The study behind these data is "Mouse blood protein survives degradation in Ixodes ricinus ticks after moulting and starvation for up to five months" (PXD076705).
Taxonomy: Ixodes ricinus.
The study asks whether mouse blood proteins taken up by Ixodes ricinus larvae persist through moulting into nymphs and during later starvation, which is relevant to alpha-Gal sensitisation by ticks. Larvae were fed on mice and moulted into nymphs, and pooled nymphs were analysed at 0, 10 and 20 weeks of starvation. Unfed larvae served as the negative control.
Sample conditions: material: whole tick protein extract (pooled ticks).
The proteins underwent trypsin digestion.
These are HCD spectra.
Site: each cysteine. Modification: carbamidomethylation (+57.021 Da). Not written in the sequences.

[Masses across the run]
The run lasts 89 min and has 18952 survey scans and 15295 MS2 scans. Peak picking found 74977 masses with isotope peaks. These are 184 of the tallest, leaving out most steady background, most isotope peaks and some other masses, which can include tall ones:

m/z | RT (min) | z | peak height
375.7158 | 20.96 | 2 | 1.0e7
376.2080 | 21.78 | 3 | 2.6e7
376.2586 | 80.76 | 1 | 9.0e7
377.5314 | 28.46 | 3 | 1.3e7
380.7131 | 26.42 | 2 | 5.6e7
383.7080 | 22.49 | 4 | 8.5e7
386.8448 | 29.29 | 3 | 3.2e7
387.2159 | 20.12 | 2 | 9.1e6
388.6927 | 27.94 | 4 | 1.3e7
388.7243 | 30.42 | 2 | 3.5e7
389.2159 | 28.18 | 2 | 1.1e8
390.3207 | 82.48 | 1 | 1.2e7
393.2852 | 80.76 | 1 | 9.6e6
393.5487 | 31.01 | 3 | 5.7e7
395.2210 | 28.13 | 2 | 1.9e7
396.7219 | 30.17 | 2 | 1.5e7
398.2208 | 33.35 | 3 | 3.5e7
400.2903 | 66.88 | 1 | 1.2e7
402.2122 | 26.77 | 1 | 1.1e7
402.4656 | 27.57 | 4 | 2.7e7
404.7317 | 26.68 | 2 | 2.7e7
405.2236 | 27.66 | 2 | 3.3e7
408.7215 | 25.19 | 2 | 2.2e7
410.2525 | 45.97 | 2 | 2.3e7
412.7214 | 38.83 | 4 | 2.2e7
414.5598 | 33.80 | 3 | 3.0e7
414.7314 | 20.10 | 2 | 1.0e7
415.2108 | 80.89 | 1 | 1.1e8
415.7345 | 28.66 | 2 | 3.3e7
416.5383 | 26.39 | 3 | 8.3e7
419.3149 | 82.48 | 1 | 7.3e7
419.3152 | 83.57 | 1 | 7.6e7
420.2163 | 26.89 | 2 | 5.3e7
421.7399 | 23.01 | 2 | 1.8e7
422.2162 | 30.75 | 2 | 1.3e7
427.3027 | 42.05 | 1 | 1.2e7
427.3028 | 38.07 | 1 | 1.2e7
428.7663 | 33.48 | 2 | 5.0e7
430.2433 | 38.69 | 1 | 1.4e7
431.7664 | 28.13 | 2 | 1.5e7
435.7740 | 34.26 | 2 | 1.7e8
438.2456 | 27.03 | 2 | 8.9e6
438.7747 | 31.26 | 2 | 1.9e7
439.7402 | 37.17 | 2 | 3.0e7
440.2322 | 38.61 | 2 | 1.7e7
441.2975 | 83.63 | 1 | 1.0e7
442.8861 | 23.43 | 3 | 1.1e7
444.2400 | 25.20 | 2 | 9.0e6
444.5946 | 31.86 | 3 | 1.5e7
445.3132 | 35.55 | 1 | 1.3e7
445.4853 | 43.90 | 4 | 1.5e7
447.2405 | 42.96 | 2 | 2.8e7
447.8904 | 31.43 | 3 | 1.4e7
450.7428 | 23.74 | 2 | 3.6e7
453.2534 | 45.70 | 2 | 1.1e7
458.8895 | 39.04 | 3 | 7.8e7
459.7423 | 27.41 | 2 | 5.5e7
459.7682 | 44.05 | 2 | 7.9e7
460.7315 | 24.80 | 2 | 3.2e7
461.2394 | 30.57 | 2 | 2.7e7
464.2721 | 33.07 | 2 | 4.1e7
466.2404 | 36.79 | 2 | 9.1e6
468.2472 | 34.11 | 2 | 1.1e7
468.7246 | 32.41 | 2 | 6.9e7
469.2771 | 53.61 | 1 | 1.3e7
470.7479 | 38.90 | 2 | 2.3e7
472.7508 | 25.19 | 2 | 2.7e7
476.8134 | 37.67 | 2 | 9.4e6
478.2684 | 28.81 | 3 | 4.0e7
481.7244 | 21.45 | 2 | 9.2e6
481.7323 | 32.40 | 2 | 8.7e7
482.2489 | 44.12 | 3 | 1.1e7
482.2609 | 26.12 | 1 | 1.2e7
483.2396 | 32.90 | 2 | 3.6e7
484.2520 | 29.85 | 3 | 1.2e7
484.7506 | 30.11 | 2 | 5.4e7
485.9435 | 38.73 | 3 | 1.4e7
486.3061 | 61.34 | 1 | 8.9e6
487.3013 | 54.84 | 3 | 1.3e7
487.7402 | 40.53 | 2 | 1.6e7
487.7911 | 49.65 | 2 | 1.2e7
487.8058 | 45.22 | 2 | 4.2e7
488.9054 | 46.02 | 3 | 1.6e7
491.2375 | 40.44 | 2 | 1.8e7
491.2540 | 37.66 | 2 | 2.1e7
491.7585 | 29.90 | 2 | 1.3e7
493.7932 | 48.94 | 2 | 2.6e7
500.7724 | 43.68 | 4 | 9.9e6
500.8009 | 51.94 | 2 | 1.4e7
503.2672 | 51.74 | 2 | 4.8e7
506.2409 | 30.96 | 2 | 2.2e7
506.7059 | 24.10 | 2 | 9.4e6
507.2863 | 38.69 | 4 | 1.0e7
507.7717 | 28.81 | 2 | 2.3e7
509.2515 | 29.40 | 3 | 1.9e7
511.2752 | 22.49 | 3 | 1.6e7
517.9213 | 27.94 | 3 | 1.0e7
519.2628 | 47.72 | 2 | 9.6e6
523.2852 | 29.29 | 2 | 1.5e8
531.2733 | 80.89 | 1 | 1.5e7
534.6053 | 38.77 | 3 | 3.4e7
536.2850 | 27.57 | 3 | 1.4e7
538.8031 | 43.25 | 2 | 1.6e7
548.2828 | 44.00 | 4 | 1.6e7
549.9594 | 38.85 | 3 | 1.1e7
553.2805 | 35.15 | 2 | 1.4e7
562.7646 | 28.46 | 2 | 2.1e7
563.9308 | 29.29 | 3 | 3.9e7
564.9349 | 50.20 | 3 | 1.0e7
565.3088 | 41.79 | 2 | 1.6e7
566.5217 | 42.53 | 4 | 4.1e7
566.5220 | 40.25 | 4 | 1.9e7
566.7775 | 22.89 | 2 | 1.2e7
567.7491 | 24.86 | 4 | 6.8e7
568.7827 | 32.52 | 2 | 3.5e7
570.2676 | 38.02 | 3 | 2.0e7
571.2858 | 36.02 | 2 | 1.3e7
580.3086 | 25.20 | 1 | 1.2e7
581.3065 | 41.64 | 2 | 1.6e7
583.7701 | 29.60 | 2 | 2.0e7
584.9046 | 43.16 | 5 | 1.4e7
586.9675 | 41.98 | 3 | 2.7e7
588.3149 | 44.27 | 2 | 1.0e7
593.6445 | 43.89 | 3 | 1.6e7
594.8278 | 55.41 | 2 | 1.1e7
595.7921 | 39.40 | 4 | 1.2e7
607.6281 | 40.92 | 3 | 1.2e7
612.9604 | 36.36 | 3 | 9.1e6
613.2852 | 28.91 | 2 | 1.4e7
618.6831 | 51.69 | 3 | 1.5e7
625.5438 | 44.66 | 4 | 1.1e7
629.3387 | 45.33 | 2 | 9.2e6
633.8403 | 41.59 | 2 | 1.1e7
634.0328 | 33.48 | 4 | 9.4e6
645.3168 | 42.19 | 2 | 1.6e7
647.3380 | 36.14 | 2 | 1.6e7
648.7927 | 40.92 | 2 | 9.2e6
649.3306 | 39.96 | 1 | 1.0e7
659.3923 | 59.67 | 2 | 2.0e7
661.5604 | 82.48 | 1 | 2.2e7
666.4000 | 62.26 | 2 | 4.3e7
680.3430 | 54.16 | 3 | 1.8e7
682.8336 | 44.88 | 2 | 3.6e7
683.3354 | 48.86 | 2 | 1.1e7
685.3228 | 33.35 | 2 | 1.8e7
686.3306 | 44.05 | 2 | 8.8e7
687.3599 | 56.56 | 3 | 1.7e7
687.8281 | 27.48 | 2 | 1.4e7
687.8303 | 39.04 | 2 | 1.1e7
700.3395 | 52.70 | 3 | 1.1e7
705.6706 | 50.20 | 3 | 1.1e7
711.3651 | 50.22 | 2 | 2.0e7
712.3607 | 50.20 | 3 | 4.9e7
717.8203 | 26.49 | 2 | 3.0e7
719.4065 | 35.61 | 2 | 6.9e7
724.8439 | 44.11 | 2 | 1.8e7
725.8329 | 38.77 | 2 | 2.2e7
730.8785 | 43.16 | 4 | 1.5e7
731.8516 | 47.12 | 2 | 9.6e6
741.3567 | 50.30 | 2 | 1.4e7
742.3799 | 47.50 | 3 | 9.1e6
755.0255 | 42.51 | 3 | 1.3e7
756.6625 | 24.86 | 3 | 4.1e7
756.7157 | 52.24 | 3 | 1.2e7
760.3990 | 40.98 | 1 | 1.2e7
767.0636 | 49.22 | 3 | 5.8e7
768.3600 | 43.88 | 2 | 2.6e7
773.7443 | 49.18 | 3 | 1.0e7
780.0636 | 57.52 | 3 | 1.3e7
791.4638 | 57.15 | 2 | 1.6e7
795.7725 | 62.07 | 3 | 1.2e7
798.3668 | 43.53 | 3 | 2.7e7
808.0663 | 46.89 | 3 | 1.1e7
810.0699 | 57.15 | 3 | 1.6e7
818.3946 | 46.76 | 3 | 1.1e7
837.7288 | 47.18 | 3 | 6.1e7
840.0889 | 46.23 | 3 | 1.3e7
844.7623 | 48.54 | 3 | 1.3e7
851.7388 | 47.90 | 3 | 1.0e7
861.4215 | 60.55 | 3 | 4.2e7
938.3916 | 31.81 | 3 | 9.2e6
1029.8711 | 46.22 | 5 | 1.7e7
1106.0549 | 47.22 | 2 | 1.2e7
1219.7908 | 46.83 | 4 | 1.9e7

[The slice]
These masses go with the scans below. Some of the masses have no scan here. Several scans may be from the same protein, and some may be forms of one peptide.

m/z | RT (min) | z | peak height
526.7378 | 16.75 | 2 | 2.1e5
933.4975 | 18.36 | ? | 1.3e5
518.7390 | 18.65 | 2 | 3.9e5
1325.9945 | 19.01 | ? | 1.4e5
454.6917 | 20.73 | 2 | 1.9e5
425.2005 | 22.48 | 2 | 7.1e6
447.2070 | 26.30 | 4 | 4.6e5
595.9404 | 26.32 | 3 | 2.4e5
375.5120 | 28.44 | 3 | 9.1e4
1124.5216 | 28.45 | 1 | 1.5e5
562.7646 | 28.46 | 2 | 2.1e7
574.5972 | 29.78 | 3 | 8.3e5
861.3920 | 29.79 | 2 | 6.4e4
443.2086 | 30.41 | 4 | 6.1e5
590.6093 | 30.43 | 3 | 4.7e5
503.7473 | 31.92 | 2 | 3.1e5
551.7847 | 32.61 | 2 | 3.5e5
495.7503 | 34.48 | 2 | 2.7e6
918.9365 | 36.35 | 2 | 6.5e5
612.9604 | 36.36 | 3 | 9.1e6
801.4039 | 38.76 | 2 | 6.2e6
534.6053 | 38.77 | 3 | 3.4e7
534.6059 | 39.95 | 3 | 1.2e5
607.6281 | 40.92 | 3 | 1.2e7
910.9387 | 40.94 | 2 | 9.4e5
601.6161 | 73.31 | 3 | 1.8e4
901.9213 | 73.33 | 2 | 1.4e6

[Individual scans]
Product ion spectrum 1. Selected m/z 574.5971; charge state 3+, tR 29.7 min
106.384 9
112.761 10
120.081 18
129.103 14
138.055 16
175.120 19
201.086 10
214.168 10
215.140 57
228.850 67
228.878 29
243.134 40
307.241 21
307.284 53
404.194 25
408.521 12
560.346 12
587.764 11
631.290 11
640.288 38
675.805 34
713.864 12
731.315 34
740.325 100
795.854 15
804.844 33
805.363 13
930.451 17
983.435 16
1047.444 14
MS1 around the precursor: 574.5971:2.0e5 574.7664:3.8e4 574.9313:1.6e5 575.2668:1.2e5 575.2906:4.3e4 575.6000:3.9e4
Suggested sequence: LEEASQAADESERMR (confidence 0.90)
Assigned peaks:
y1: 175.120
int EA: 201.086
a2: 215.140
b2: 243.134
y6(2+): 404.194
y10-H2O(2+): 587.764
y11-H2O(2+): 631.290
y11(2+): 640.288
y12(2+): 675.805
y13-H2O(2+): 731.315
y13(2+): 740.325
y14-H2O(2+): 795.854
y14(2+): 804.844
y9-NH3: 1047.444

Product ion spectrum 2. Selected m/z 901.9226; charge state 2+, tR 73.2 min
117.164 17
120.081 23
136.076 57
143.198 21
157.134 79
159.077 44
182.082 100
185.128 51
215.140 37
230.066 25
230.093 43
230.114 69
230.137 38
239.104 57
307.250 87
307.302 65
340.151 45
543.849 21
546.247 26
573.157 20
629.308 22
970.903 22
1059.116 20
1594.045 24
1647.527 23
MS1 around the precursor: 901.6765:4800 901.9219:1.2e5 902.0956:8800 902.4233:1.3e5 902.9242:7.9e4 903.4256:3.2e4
Suggested sequence: AISDELDQTFTELTGY (confidence 0.90)
Assigned peaks:
immonium F: 120.081
immonium Y: 136.076
a2: 157.134
int TG: 159.077
y1: 182.082
b2: 185.128
int LT: 215.140
int QT: 230.114
y2: 239.104
y3: 340.151

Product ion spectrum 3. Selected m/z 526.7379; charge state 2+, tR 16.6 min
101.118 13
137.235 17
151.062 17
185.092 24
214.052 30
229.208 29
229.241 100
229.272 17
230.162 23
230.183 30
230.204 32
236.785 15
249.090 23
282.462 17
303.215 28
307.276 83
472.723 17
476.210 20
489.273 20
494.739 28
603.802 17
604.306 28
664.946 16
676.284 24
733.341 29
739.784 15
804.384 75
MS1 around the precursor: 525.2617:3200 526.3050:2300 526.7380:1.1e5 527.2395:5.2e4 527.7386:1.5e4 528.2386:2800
Suggested sequence: TM[Oxidation]AEDADRK (confidence 0.99)
Assigned peaks:
b2-CH4SO: 185.092
b2: 249.090
y2: 303.215
y8(2+): 476.210
y4: 489.273
precursor-CH4SO(2+): 494.739
y5: 604.306
y6: 733.341
y7: 804.384

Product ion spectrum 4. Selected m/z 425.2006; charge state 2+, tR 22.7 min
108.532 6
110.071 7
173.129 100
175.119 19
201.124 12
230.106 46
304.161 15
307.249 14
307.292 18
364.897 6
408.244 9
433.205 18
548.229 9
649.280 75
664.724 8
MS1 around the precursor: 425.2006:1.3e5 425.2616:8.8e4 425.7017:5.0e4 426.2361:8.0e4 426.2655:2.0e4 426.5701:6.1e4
Suggested sequence: SITDEER (confidence 0.99)
Assigned peaks:
a2: 173.129
y1: 175.119
b2: 201.124
y2: 304.161
y3: 433.205
y4: 548.229
y5: 649.280

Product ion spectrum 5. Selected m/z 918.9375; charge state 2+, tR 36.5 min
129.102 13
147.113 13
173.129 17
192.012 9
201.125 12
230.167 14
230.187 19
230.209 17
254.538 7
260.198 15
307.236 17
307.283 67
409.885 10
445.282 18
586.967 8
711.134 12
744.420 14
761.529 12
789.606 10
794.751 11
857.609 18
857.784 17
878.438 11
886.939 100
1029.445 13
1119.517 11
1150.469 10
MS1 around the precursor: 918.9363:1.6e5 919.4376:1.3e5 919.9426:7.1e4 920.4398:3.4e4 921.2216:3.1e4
Suggested sequence: SITDEERM[Oxidation]DGLEGQLK (confidence 0.90)
Assigned peaks:
y1-H2O: 129.102
y1: 147.113
a2: 173.129
b2: 201.125
y2: 260.198
y4: 445.282
y7: 744.420
precursor-CH4SO(2+): 886.939
b9-CH4SO: 1029.445
b10: 1150.469

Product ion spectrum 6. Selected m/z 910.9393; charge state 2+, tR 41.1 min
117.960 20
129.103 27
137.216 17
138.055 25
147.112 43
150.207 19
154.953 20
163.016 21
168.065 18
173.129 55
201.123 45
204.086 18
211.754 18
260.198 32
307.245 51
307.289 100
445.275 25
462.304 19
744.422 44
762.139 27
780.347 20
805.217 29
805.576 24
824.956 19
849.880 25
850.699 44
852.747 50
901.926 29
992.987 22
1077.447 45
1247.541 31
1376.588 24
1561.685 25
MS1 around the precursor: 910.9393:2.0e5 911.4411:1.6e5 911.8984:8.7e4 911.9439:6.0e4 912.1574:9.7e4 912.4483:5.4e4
Compared with scan 5, the neutral mass is about 16.00 Da lighter. Recurring here: scan 5's b2, y1, y2, y4 and y7.
Suggested sequence: SITDEERMDGLEGQLK (confidence 0.90)
Assigned peaks:
y1-H2O: 129.103
y1: 147.112
a2: 173.129
b2: 201.123
y2: 260.198
y4: 445.275
y7: 744.422
precursor-H2O(2+): 901.926
b9: 1077.447
b11: 1247.541
b12: 1376.588
b14: 1561.685

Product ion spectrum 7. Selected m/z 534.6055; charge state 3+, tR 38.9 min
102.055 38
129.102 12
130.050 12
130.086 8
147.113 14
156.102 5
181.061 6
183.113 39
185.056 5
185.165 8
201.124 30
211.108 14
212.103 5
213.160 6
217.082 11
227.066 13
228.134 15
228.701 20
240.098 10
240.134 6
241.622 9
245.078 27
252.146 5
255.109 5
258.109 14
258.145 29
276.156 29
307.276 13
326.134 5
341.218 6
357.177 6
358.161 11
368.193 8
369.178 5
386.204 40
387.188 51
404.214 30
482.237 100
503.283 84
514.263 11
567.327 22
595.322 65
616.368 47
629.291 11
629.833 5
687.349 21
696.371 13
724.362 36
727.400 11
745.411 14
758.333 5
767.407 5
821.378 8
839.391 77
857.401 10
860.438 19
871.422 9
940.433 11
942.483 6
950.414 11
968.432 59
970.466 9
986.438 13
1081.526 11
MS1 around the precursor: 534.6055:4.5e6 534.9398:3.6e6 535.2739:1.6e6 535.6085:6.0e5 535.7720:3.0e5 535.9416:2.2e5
Suggested sequence: EVDRLEDELVQEK (confidence 0.99)
Assigned peaks:
a1: 102.055
y1-H2O: 129.102
y1-NH3: 130.086
y1: 147.113
int LV-CO: 185.165
a2: 201.124
b2-H2O: 211.108
int LV: 213.160
int ED-CO: 217.082
int ED-H2O: 227.066
int VQ: 228.134
int QE-H2O: 240.098
b4-H2O(2+): 241.622
int ED: 245.078
y4(2+): 252.146
int QE: 258.109
y2-H2O: 258.145
y2: 276.156
b3-H2O: 326.134
int LVQ: 341.218
int VQE: 357.177
int LED: 358.161
y3-H2O: 386.204
y3-NH3: 387.188
y3: 404.214
b4-H2O: 482.237
y4: 503.283
int DRLE: 514.263
b5-H2O: 595.322
y5: 616.368
y10(2+): 629.833
y11(2+): 687.349
b6-H2O: 724.362
y6-H2O: 727.400
y6: 745.411
b7-H2O: 839.391
b7: 857.401
y7: 860.438
b8-H2O: 968.432
b8: 986.438
b9-H2O: 1081.526

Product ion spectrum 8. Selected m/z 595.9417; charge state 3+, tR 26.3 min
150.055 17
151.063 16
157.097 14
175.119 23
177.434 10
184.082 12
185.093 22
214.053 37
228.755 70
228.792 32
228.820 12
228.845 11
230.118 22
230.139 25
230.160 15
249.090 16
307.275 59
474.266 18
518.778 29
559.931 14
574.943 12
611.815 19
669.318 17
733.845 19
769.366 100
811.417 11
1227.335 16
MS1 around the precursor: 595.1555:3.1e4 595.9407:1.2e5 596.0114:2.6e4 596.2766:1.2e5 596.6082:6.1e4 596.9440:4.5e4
Suggested sequence: TM[Oxidation]AEDADRKYDEVAR (confidence 0.99)
Assigned peaks:
y1: 175.119
b2-CH4SO: 185.093
b2: 249.090
y4: 474.266
y8(2+): 518.778
y10(2+): 611.815
y11(2+): 669.318
y12(2+): 733.845
y13(2+): 769.366

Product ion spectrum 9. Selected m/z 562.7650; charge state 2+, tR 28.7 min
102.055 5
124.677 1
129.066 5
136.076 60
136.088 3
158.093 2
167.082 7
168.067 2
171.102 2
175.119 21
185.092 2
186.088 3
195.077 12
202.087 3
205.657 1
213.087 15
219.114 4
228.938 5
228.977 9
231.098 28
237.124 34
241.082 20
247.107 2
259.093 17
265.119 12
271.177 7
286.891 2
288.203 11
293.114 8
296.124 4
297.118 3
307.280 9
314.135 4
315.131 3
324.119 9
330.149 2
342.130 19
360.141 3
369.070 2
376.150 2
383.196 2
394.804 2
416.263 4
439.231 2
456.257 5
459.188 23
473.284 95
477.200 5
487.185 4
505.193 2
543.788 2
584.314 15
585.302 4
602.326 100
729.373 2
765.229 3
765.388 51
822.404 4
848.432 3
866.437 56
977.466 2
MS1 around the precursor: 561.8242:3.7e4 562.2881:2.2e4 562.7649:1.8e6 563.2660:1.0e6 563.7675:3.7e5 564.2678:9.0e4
Suggested sequence: EETYEGQIR (confidence 0.99)
Assigned peaks:
a1: 102.055
immonium Y: 136.076
y1-NH3: 158.093
y1: 175.119
int GQ: 186.088
a2: 231.098
int TY-CO: 237.124
b2-H2O: 241.082
int TY-H2O: 247.107
b2: 259.093
int TY: 265.119
y2-NH3: 271.177
y2: 288.203
int YE: 293.114
int EGQ-H2O: 297.118
int EGQ: 315.131
b3-H2O: 342.130
b3: 360.141
y6(2+): 383.196
y3: 416.263
y4-NH3: 456.257
y4: 473.284
b4-H2O: 505.193
y5-H2O: 584.314
y5-NH3: 585.302
y5: 602.326
y6: 765.388
y7-H2O: 848.432
y7: 866.437
y8-H2O: 977.466

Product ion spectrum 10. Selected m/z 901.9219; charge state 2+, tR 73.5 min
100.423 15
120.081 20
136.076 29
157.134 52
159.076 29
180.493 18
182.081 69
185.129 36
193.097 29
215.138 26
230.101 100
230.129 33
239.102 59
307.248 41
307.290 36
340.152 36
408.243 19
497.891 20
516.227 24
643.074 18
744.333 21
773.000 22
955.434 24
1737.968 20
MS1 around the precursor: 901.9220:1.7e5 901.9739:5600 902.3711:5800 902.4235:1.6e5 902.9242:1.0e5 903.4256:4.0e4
The same precursor as scan 2 and at about the same time. Recurring here: that scan's b2, y1, y2 and y3.
Suggested sequence: AISDELDQTFTELTGY (confidence 0.90)
Assigned peaks:
immonium F: 120.081
immonium Y: 136.076
a2: 157.134
int TG: 159.076
y1: 182.081
b2: 185.129
int LT: 215.138
y2: 239.102
y3: 340.152
b5: 516.227
b7: 744.333
b9-H2O: 955.434

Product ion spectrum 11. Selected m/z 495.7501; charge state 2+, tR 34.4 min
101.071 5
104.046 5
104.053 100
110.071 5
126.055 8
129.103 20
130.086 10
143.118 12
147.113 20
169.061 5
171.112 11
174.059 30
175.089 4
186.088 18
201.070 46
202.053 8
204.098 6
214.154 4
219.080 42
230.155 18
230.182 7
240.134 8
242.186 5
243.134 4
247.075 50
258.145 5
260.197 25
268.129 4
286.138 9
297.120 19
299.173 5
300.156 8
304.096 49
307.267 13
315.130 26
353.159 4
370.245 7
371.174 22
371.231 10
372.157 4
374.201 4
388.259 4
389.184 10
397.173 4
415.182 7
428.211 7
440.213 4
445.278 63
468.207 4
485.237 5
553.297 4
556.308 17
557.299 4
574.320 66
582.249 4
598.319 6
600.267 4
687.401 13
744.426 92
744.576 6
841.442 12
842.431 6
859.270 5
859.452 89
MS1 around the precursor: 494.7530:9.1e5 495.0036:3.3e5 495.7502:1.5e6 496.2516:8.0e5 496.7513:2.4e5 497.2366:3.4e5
Relative to scan 6, the neutral mass is about 830.38 Da lighter. The peaks in common include scan 6's y1, y2, y4 and y7. Moved by the same mass: that scan's b9 to 247.075 (b2 here).
Suggested sequence: MDGLEGQLK (confidence 0.99)
Assigned peaks:
immonium Q: 101.071
immonium M: 104.053
y1-H2O: 129.103
y1-NH3: 130.086
int GL-CO: 143.118
y1: 147.113
int GL: 171.112
int GQ: 186.088
a2: 219.080
y2-H2O: 242.186
int LE: 243.134
b2: 247.075
y2: 260.197
int DGL: 286.138
int EGQ-H2O: 297.120
int GQL: 299.173
int GLE: 300.156
b3: 304.096
int EGQ: 315.130
y3-H2O: 370.245
y3-NH3: 371.231
y3: 388.259
int DGLE: 415.182
int LEGQ: 428.211
y4: 445.278
y5-H2O: 556.308
y5-NH3: 557.299
y5: 574.320
y6: 687.401
y7: 744.426
y8-H2O: 841.442
y8-NH3: 842.431
y8: 859.452

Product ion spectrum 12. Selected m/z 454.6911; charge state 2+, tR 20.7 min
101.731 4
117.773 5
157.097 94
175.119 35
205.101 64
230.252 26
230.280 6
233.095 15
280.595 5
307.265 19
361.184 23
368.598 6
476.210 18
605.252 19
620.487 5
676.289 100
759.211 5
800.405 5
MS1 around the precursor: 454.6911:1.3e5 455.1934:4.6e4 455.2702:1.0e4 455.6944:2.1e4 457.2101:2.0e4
Suggested sequence: TMAEDADR (confidence 0.99)
Assigned peaks:
y1: 175.119
a2: 205.101
b2: 233.095
y3: 361.184
y4: 476.210
y5: 605.252
y6: 676.289

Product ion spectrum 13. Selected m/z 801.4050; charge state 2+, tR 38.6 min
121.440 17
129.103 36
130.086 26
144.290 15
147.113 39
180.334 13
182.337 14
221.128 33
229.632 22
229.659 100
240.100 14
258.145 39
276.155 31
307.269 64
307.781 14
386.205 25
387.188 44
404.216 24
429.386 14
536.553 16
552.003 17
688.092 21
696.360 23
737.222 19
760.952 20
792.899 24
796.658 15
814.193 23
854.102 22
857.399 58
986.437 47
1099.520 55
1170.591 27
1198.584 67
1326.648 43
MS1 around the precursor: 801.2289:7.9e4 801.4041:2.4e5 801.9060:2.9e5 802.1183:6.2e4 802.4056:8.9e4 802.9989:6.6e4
The same neutral mass as scan 7, at another charge and at about the same time. Shared peaks include that scan's b7, b8, y1, y2 and y3.
Suggested sequence: EVDRLEDELVQEK (confidence 0.99)
Assigned peaks:
y1-H2O: 129.103
y1-NH3: 130.086
y1: 147.113
y2-H2O: 258.145
y2: 276.155
y3-H2O: 386.205
y3-NH3: 387.188
y3: 404.216
precursor-NH3(2+): 792.899
b7: 857.399
b8: 986.437
b9: 1099.520
a10: 1170.591
b10: 1198.584
b11: 1326.648

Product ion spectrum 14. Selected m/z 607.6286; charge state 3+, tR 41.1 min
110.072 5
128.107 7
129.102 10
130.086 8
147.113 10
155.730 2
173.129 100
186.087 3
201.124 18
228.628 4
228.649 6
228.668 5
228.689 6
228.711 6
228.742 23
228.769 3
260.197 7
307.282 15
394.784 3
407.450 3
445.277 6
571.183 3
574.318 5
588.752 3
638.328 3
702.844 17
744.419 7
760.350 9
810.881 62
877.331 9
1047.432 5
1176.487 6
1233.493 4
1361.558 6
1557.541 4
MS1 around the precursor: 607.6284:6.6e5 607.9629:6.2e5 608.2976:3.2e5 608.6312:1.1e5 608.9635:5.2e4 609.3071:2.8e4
The same neutral mass as scan 6, at another charge and at about the same time. The peaks in common include scan 6's b2, y1, y2, y4 and y7.
Suggested sequence: SITDEERMDGLEGQLK (confidence 0.99)
Assigned peaks:
y1-H2O: 129.102
y1-NH3: 130.086
y1: 147.113
a2: 173.129
int GQ: 186.087
b2: 201.124
y2: 260.197
y4: 445.277
y5: 574.318
y11(2+): 638.328
y12(2+): 702.844
y7: 744.419
y13(2+): 760.350
y14(2+): 810.881

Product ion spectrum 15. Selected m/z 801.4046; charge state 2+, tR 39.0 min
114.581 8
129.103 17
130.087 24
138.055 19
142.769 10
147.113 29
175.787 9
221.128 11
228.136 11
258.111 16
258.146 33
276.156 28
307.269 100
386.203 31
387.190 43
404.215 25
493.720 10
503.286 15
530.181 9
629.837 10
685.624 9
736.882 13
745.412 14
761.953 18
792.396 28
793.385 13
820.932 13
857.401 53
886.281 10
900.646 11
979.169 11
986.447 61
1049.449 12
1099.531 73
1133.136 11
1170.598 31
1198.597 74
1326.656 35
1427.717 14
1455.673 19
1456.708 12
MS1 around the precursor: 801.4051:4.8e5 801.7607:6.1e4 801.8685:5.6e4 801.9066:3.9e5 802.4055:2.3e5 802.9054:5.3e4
Same neutral mass as scan 7, at another charge and at about the same time. The peaks in common include that scan's b7, b8, y1, y2, y3, y4, y6 and y10(2+).
Suggested sequence: EVDRLEDELVQEK (confidence 0.99)
Assigned peaks:
y1-H2O: 129.103
y1-NH3: 130.087
y1: 147.113
int VQ: 228.136
int QE: 258.111
y2-H2O: 258.146
y2: 276.156
y3-H2O: 386.203
y3-NH3: 387.190
y3: 404.215
y4: 503.286
y10(2+): 629.837
y12(2+): 736.882
y6: 745.412
precursor-H2O(2+): 792.396
b7: 857.401
b8: 986.447
b9: 1099.531
a10: 1170.598
b10: 1198.597
b11: 1326.656

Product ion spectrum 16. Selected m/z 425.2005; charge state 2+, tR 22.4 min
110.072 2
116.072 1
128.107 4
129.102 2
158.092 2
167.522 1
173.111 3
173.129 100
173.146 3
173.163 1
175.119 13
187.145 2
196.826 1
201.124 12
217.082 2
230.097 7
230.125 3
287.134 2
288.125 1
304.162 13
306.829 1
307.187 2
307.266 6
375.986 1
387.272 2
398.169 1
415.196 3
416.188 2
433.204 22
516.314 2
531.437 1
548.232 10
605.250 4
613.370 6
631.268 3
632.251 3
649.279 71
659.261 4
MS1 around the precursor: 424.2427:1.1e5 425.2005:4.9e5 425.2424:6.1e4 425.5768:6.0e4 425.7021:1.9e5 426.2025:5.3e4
Same precursor as scan 4 and at about the same time. Shared peaks include scan 4's b2, y1, y2, y3, y4 and y5.
Suggested sequence: SITDEER (confidence 0.99)
Assigned peaks:
y1-NH3: 158.092
a2: 173.129
y1: 175.119
b2: 201.124
int TD: 217.082
y2-NH3: 287.134
y2: 304.162
y3-H2O: 415.196
y3: 433.204
y4: 548.232
y5-H2O: 631.268
y5-NH3: 632.251
y5: 649.279

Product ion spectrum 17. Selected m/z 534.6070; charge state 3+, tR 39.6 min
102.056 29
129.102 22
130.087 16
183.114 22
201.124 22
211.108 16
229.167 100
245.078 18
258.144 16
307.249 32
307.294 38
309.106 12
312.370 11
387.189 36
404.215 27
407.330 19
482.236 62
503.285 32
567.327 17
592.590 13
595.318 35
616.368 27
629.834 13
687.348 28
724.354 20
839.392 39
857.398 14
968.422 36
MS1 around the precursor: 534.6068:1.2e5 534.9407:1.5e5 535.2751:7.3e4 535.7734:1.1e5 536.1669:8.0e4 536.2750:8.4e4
The same precursor as scan 7. Shared peaks include scan 7's b7, y3, y4, y5, y10(2+) and y11(2+).
Suggested sequence: EVDRLEDELVQEK (confidence 0.99)
Assigned peaks:
a1: 102.056
y1-H2O: 129.102
y1-NH3: 130.087
a2: 201.124
b2-H2O: 211.108
int ED: 245.078
y2-H2O: 258.144
y3-NH3: 387.189
y3: 404.215
b4-H2O: 482.236
y4: 503.285
b5-H2O: 595.318
y5: 616.368
y10(2+): 629.834
y11(2+): 687.348
b6-H2O: 724.354
b7-H2O: 839.392
b7: 857.398
b8-H2O: 968.422

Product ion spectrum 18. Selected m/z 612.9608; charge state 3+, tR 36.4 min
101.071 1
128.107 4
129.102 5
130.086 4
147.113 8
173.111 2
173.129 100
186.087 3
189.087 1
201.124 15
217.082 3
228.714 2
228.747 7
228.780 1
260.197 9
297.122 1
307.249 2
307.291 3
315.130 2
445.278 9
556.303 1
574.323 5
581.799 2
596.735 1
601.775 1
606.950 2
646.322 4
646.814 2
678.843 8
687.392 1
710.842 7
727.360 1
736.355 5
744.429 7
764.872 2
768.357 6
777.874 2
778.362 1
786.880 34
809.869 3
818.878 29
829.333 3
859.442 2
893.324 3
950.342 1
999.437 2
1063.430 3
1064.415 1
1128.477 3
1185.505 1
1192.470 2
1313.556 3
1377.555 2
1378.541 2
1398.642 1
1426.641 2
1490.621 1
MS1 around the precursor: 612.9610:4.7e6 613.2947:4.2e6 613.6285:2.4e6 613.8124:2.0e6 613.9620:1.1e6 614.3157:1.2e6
Same neutral mass as scan 5, at another charge and at about the same time. Shared peaks include scan 5's b2, y1, y2, y4 and y7.
Suggested sequence: SITDEERM[Oxidation]DGLEGQLK (confidence 0.99)
Assigned peaks:
immonium Q: 101.071
y1-H2O: 129.102
y1-NH3: 130.086
y1: 147.113
a2: 173.129
int GQ: 186.087
int TD-CO: 189.087
b2: 201.124
int TD: 217.082
y2: 260.197
int EGQ-H2O: 297.122
int EGQ: 315.130
y4: 445.278
y5-H2O: 556.303
y5: 574.323
y10(2+): 581.799
precursor-H2O(3+): 606.950
y11(2+): 646.322
y12-CH4SO(2+): 678.843
y12(2+): 710.842
y13-CH4SO(2+): 736.355
y7: 744.429
y13(2+): 768.357
y14-CH4SO(2+): 786.880
y14-H2O(2+): 809.869
y14(2+): 818.878

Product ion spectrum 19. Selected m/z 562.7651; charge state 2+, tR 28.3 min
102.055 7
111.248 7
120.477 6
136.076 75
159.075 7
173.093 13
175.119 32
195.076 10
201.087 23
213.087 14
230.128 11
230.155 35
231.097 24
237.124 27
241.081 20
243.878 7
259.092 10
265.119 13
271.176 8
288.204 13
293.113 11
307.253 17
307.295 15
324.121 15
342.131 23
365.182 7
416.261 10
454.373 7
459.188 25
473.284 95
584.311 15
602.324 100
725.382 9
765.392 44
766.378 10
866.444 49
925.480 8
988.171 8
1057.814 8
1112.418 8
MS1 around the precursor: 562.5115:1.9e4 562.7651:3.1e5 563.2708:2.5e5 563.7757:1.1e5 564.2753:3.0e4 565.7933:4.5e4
Same precursor as scan 9 and at about the same time. Recurring here: scan 9's b2, y1, y2, y3, y4, y5, y6 and y7.
Suggested sequence: EETYEGQIR (confidence 0.99)
Assigned peaks:
a1: 102.055
immonium Y: 136.076
y1: 175.119
a2: 231.097
int TY-CO: 237.124
b2-H2O: 241.081
b2: 259.092
int TY: 265.119
y2-NH3: 271.176
y2: 288.204
int YE: 293.113
b3-H2O: 342.131
y3: 416.261
y4: 473.284
y5-H2O: 584.311
y5: 602.324
y6: 765.392
y7: 866.444

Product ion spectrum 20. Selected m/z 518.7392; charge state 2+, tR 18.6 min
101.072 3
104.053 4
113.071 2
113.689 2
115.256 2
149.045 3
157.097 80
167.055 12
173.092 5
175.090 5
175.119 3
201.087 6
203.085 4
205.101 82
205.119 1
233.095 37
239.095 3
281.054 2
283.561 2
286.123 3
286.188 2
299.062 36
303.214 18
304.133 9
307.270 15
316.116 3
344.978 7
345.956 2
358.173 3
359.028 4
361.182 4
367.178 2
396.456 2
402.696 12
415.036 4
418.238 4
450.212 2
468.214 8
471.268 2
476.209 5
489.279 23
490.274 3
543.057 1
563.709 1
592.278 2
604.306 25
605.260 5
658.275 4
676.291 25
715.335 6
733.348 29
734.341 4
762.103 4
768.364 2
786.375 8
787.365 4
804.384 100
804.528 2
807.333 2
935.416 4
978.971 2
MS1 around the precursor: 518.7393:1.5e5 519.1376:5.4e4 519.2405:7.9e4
Against scan 3, the neutral mass is about 16.00 Da lighter. Shared peaks include that scan's y2, y4, y5, y6 and y7. Moved by the same mass, divided by the ion's charge: scan 3's b2 to 233.095, y8(2+) to 468.214.
Suggested sequence: TMAEDADRK (confidence 0.99)
Assigned peaks:
immonium M: 104.053
int AE-CO: 173.092
int MA-CO: 175.090
int AE: 201.087
int MA: 203.085
a2: 205.101
b2: 233.095
b3-H2O: 286.123
y2-NH3: 286.188
y2: 303.214
b3: 304.133
int AED: 316.116
y6-H2O(2+): 358.173
y6(2+): 367.178
y7(2+): 402.696
y3: 418.238
y8(2+): 468.214
y4-H2O: 471.268
y4: 489.279
y5: 604.306
y6-H2O: 715.335
y6: 733.348
y7-H2O: 786.375
y7-NH3: 787.365
y7: 804.384

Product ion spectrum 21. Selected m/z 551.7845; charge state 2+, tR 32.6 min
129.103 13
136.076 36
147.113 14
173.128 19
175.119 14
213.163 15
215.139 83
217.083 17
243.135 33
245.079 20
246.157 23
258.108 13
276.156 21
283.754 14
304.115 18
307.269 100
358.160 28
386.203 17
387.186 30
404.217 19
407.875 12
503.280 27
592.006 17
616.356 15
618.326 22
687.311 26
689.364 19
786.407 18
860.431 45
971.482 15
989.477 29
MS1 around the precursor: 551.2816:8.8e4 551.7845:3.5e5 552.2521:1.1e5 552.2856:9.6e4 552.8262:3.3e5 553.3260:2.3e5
Against scan 15, the neutral mass is about 499.24 Da lighter. Shared peaks include scan 15's y1, y2, y3 and y4. Shifted by that mass: scan 15's b7 to 358.160 (b3 here).
Suggested sequence: LEDELVQEK (confidence 0.99)
Assigned peaks:
y1-H2O: 129.103
y1: 147.113
a2: 215.139
int ED-CO: 217.083
b2: 243.135
int ED: 245.079
int QE: 258.108
y2: 276.156
b3: 358.160
y3-H2O: 386.203
y3-NH3: 387.186
y3: 404.217
y4: 503.280
y5: 616.356
y7: 860.431
y8-H2O: 971.482
y8: 989.477

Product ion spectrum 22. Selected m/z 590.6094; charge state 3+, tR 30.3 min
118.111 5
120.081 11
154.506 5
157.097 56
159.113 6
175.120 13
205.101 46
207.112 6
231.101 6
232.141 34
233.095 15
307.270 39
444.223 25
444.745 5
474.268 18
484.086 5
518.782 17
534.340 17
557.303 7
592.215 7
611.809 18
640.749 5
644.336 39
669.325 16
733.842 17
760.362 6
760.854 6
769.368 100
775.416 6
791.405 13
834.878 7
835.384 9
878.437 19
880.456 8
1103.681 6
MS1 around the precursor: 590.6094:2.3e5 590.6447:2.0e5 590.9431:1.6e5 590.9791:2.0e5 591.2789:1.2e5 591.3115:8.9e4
Compared with scan 8, the neutral mass is about 16.00 Da lighter. Shared peaks include scan 8's y1, y4, y8(2+), y10(2+), y11(2+), y12(2+) and y13(2+). Shifted by that mass: scan 8's b2 to 233.095.
Suggested sequence: TMAEDADRKYDEVAR (confidence 0.99)
Assigned peaks:
y1: 175.120
a2: 205.101
b2: 233.095
y4: 474.268
y8(2+): 518.782
y10(2+): 611.809
y11(2+): 669.325
y12(2+): 733.842
y13-H2O(2+): 760.362
y13-NH3(2+): 760.854
y13(2+): 769.368
y14(2+): 834.878
y14(2+) iso1: 835.384
y7: 880.456

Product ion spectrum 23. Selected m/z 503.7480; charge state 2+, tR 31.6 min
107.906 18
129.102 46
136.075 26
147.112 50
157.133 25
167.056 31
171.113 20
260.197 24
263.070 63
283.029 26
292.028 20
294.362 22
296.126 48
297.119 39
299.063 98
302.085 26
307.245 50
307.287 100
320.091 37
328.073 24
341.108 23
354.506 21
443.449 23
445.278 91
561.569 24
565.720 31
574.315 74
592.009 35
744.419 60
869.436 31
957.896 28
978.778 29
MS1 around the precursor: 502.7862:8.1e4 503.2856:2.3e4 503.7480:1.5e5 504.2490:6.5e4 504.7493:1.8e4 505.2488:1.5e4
Relative to scan 11, this peptide measures about 16.00 Da heavier. Recurring here: that scan's y1, y2, y4, y5 and y7. Shifted by that mass: that scan's b2 to 263.070, b3 to 320.091.
Suggested sequence: M[Oxidation]DGLEGQLK (confidence 0.99)
Assigned peaks:
y1-H2O: 129.102
y1: 147.112
y2: 260.197
b2: 263.070
b3-H2O: 302.085
b3: 320.091
y4: 445.278
y5: 574.315
y7: 744.419

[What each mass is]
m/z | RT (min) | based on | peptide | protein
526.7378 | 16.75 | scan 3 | TM[Oxidation]AEDADRK | Tropomyosin (V5HS41)
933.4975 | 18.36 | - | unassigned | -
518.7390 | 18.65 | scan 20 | TMAEDADRK | Tropomyosin (V5HS41)
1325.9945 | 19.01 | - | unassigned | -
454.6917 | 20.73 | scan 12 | TMAEDADR | Tropomyosin (V5HS41)
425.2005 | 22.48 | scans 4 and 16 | SITDEER | Tropomyosin (V5HS41)
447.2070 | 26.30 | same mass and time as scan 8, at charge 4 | TM[Oxidation]AEDADRKYDEVAR | Tropomyosin (V5HS41)
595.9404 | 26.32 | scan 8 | TM[Oxidation]AEDADRKYDEVAR | Tropomyosin (V5HS41)
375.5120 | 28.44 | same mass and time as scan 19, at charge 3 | EETYEGQIR | Tropomyosin (V5HS41)
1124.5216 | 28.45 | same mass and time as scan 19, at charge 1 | EETYEGQIR | Tropomyosin (V5HS41)
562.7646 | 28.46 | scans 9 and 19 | EETYEGQIR | Tropomyosin (V5HS41)
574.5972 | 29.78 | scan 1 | LEEASQAADESERMR | Tropomyosin (V5HS41)
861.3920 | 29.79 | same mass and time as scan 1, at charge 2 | LEEASQAADESERMR | Tropomyosin (V5HS41)
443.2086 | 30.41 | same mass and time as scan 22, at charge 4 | TMAEDADRKYDEVAR | Tropomyosin (V5HS41)
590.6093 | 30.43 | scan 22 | TMAEDADRKYDEVAR | Tropomyosin (V5HS41)
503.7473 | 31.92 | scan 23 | M[Oxidation]DGLEGQLK | Tropomyosin (V5HS41)
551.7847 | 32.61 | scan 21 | LEDELVQEK | Tropomyosin (V5HS41)
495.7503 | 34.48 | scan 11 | MDGLEGQLK | Tropomyosin (V5HS41)
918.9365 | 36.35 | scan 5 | SITDEERM[Oxidation]DGLEGQLK | Tropomyosin (V5HS41)
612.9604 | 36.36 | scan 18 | SITDEERM[Oxidation]DGLEGQLK | Tropomyosin (V5HS41)
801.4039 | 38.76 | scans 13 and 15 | EVDRLEDELVQEK | Tropomyosin (V5HS41)
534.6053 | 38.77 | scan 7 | EVDRLEDELVQEK | Tropomyosin (V5HS41)
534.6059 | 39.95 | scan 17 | EVDRLEDELVQEK | Tropomyosin (V5HS41)
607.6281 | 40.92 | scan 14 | SITDEERMDGLEGQLK | Tropomyosin (V5HS41)
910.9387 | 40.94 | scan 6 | SITDEERMDGLEGQLK | Tropomyosin (V5HS41)
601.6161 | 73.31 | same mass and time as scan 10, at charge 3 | AISDELDQTFTELTGY | Tropomyosin (V5HS41)
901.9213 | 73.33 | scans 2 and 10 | AISDELDQTFTELTGY | Tropomyosin (V5HS41)

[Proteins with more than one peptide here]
- Scans 1, 2, 3, 4, 5, 6, 7, 8, 9, 10, 11, 12, 13, 14, 15, 16, 17, 18, 19, 20, 21, 22 and 23: 11 peptides of Tropomyosin (V5HS41). These scans cover residues 114-128, 135-150, 154-168, 219-227, 253-265 and 270-285 of its 285 residues.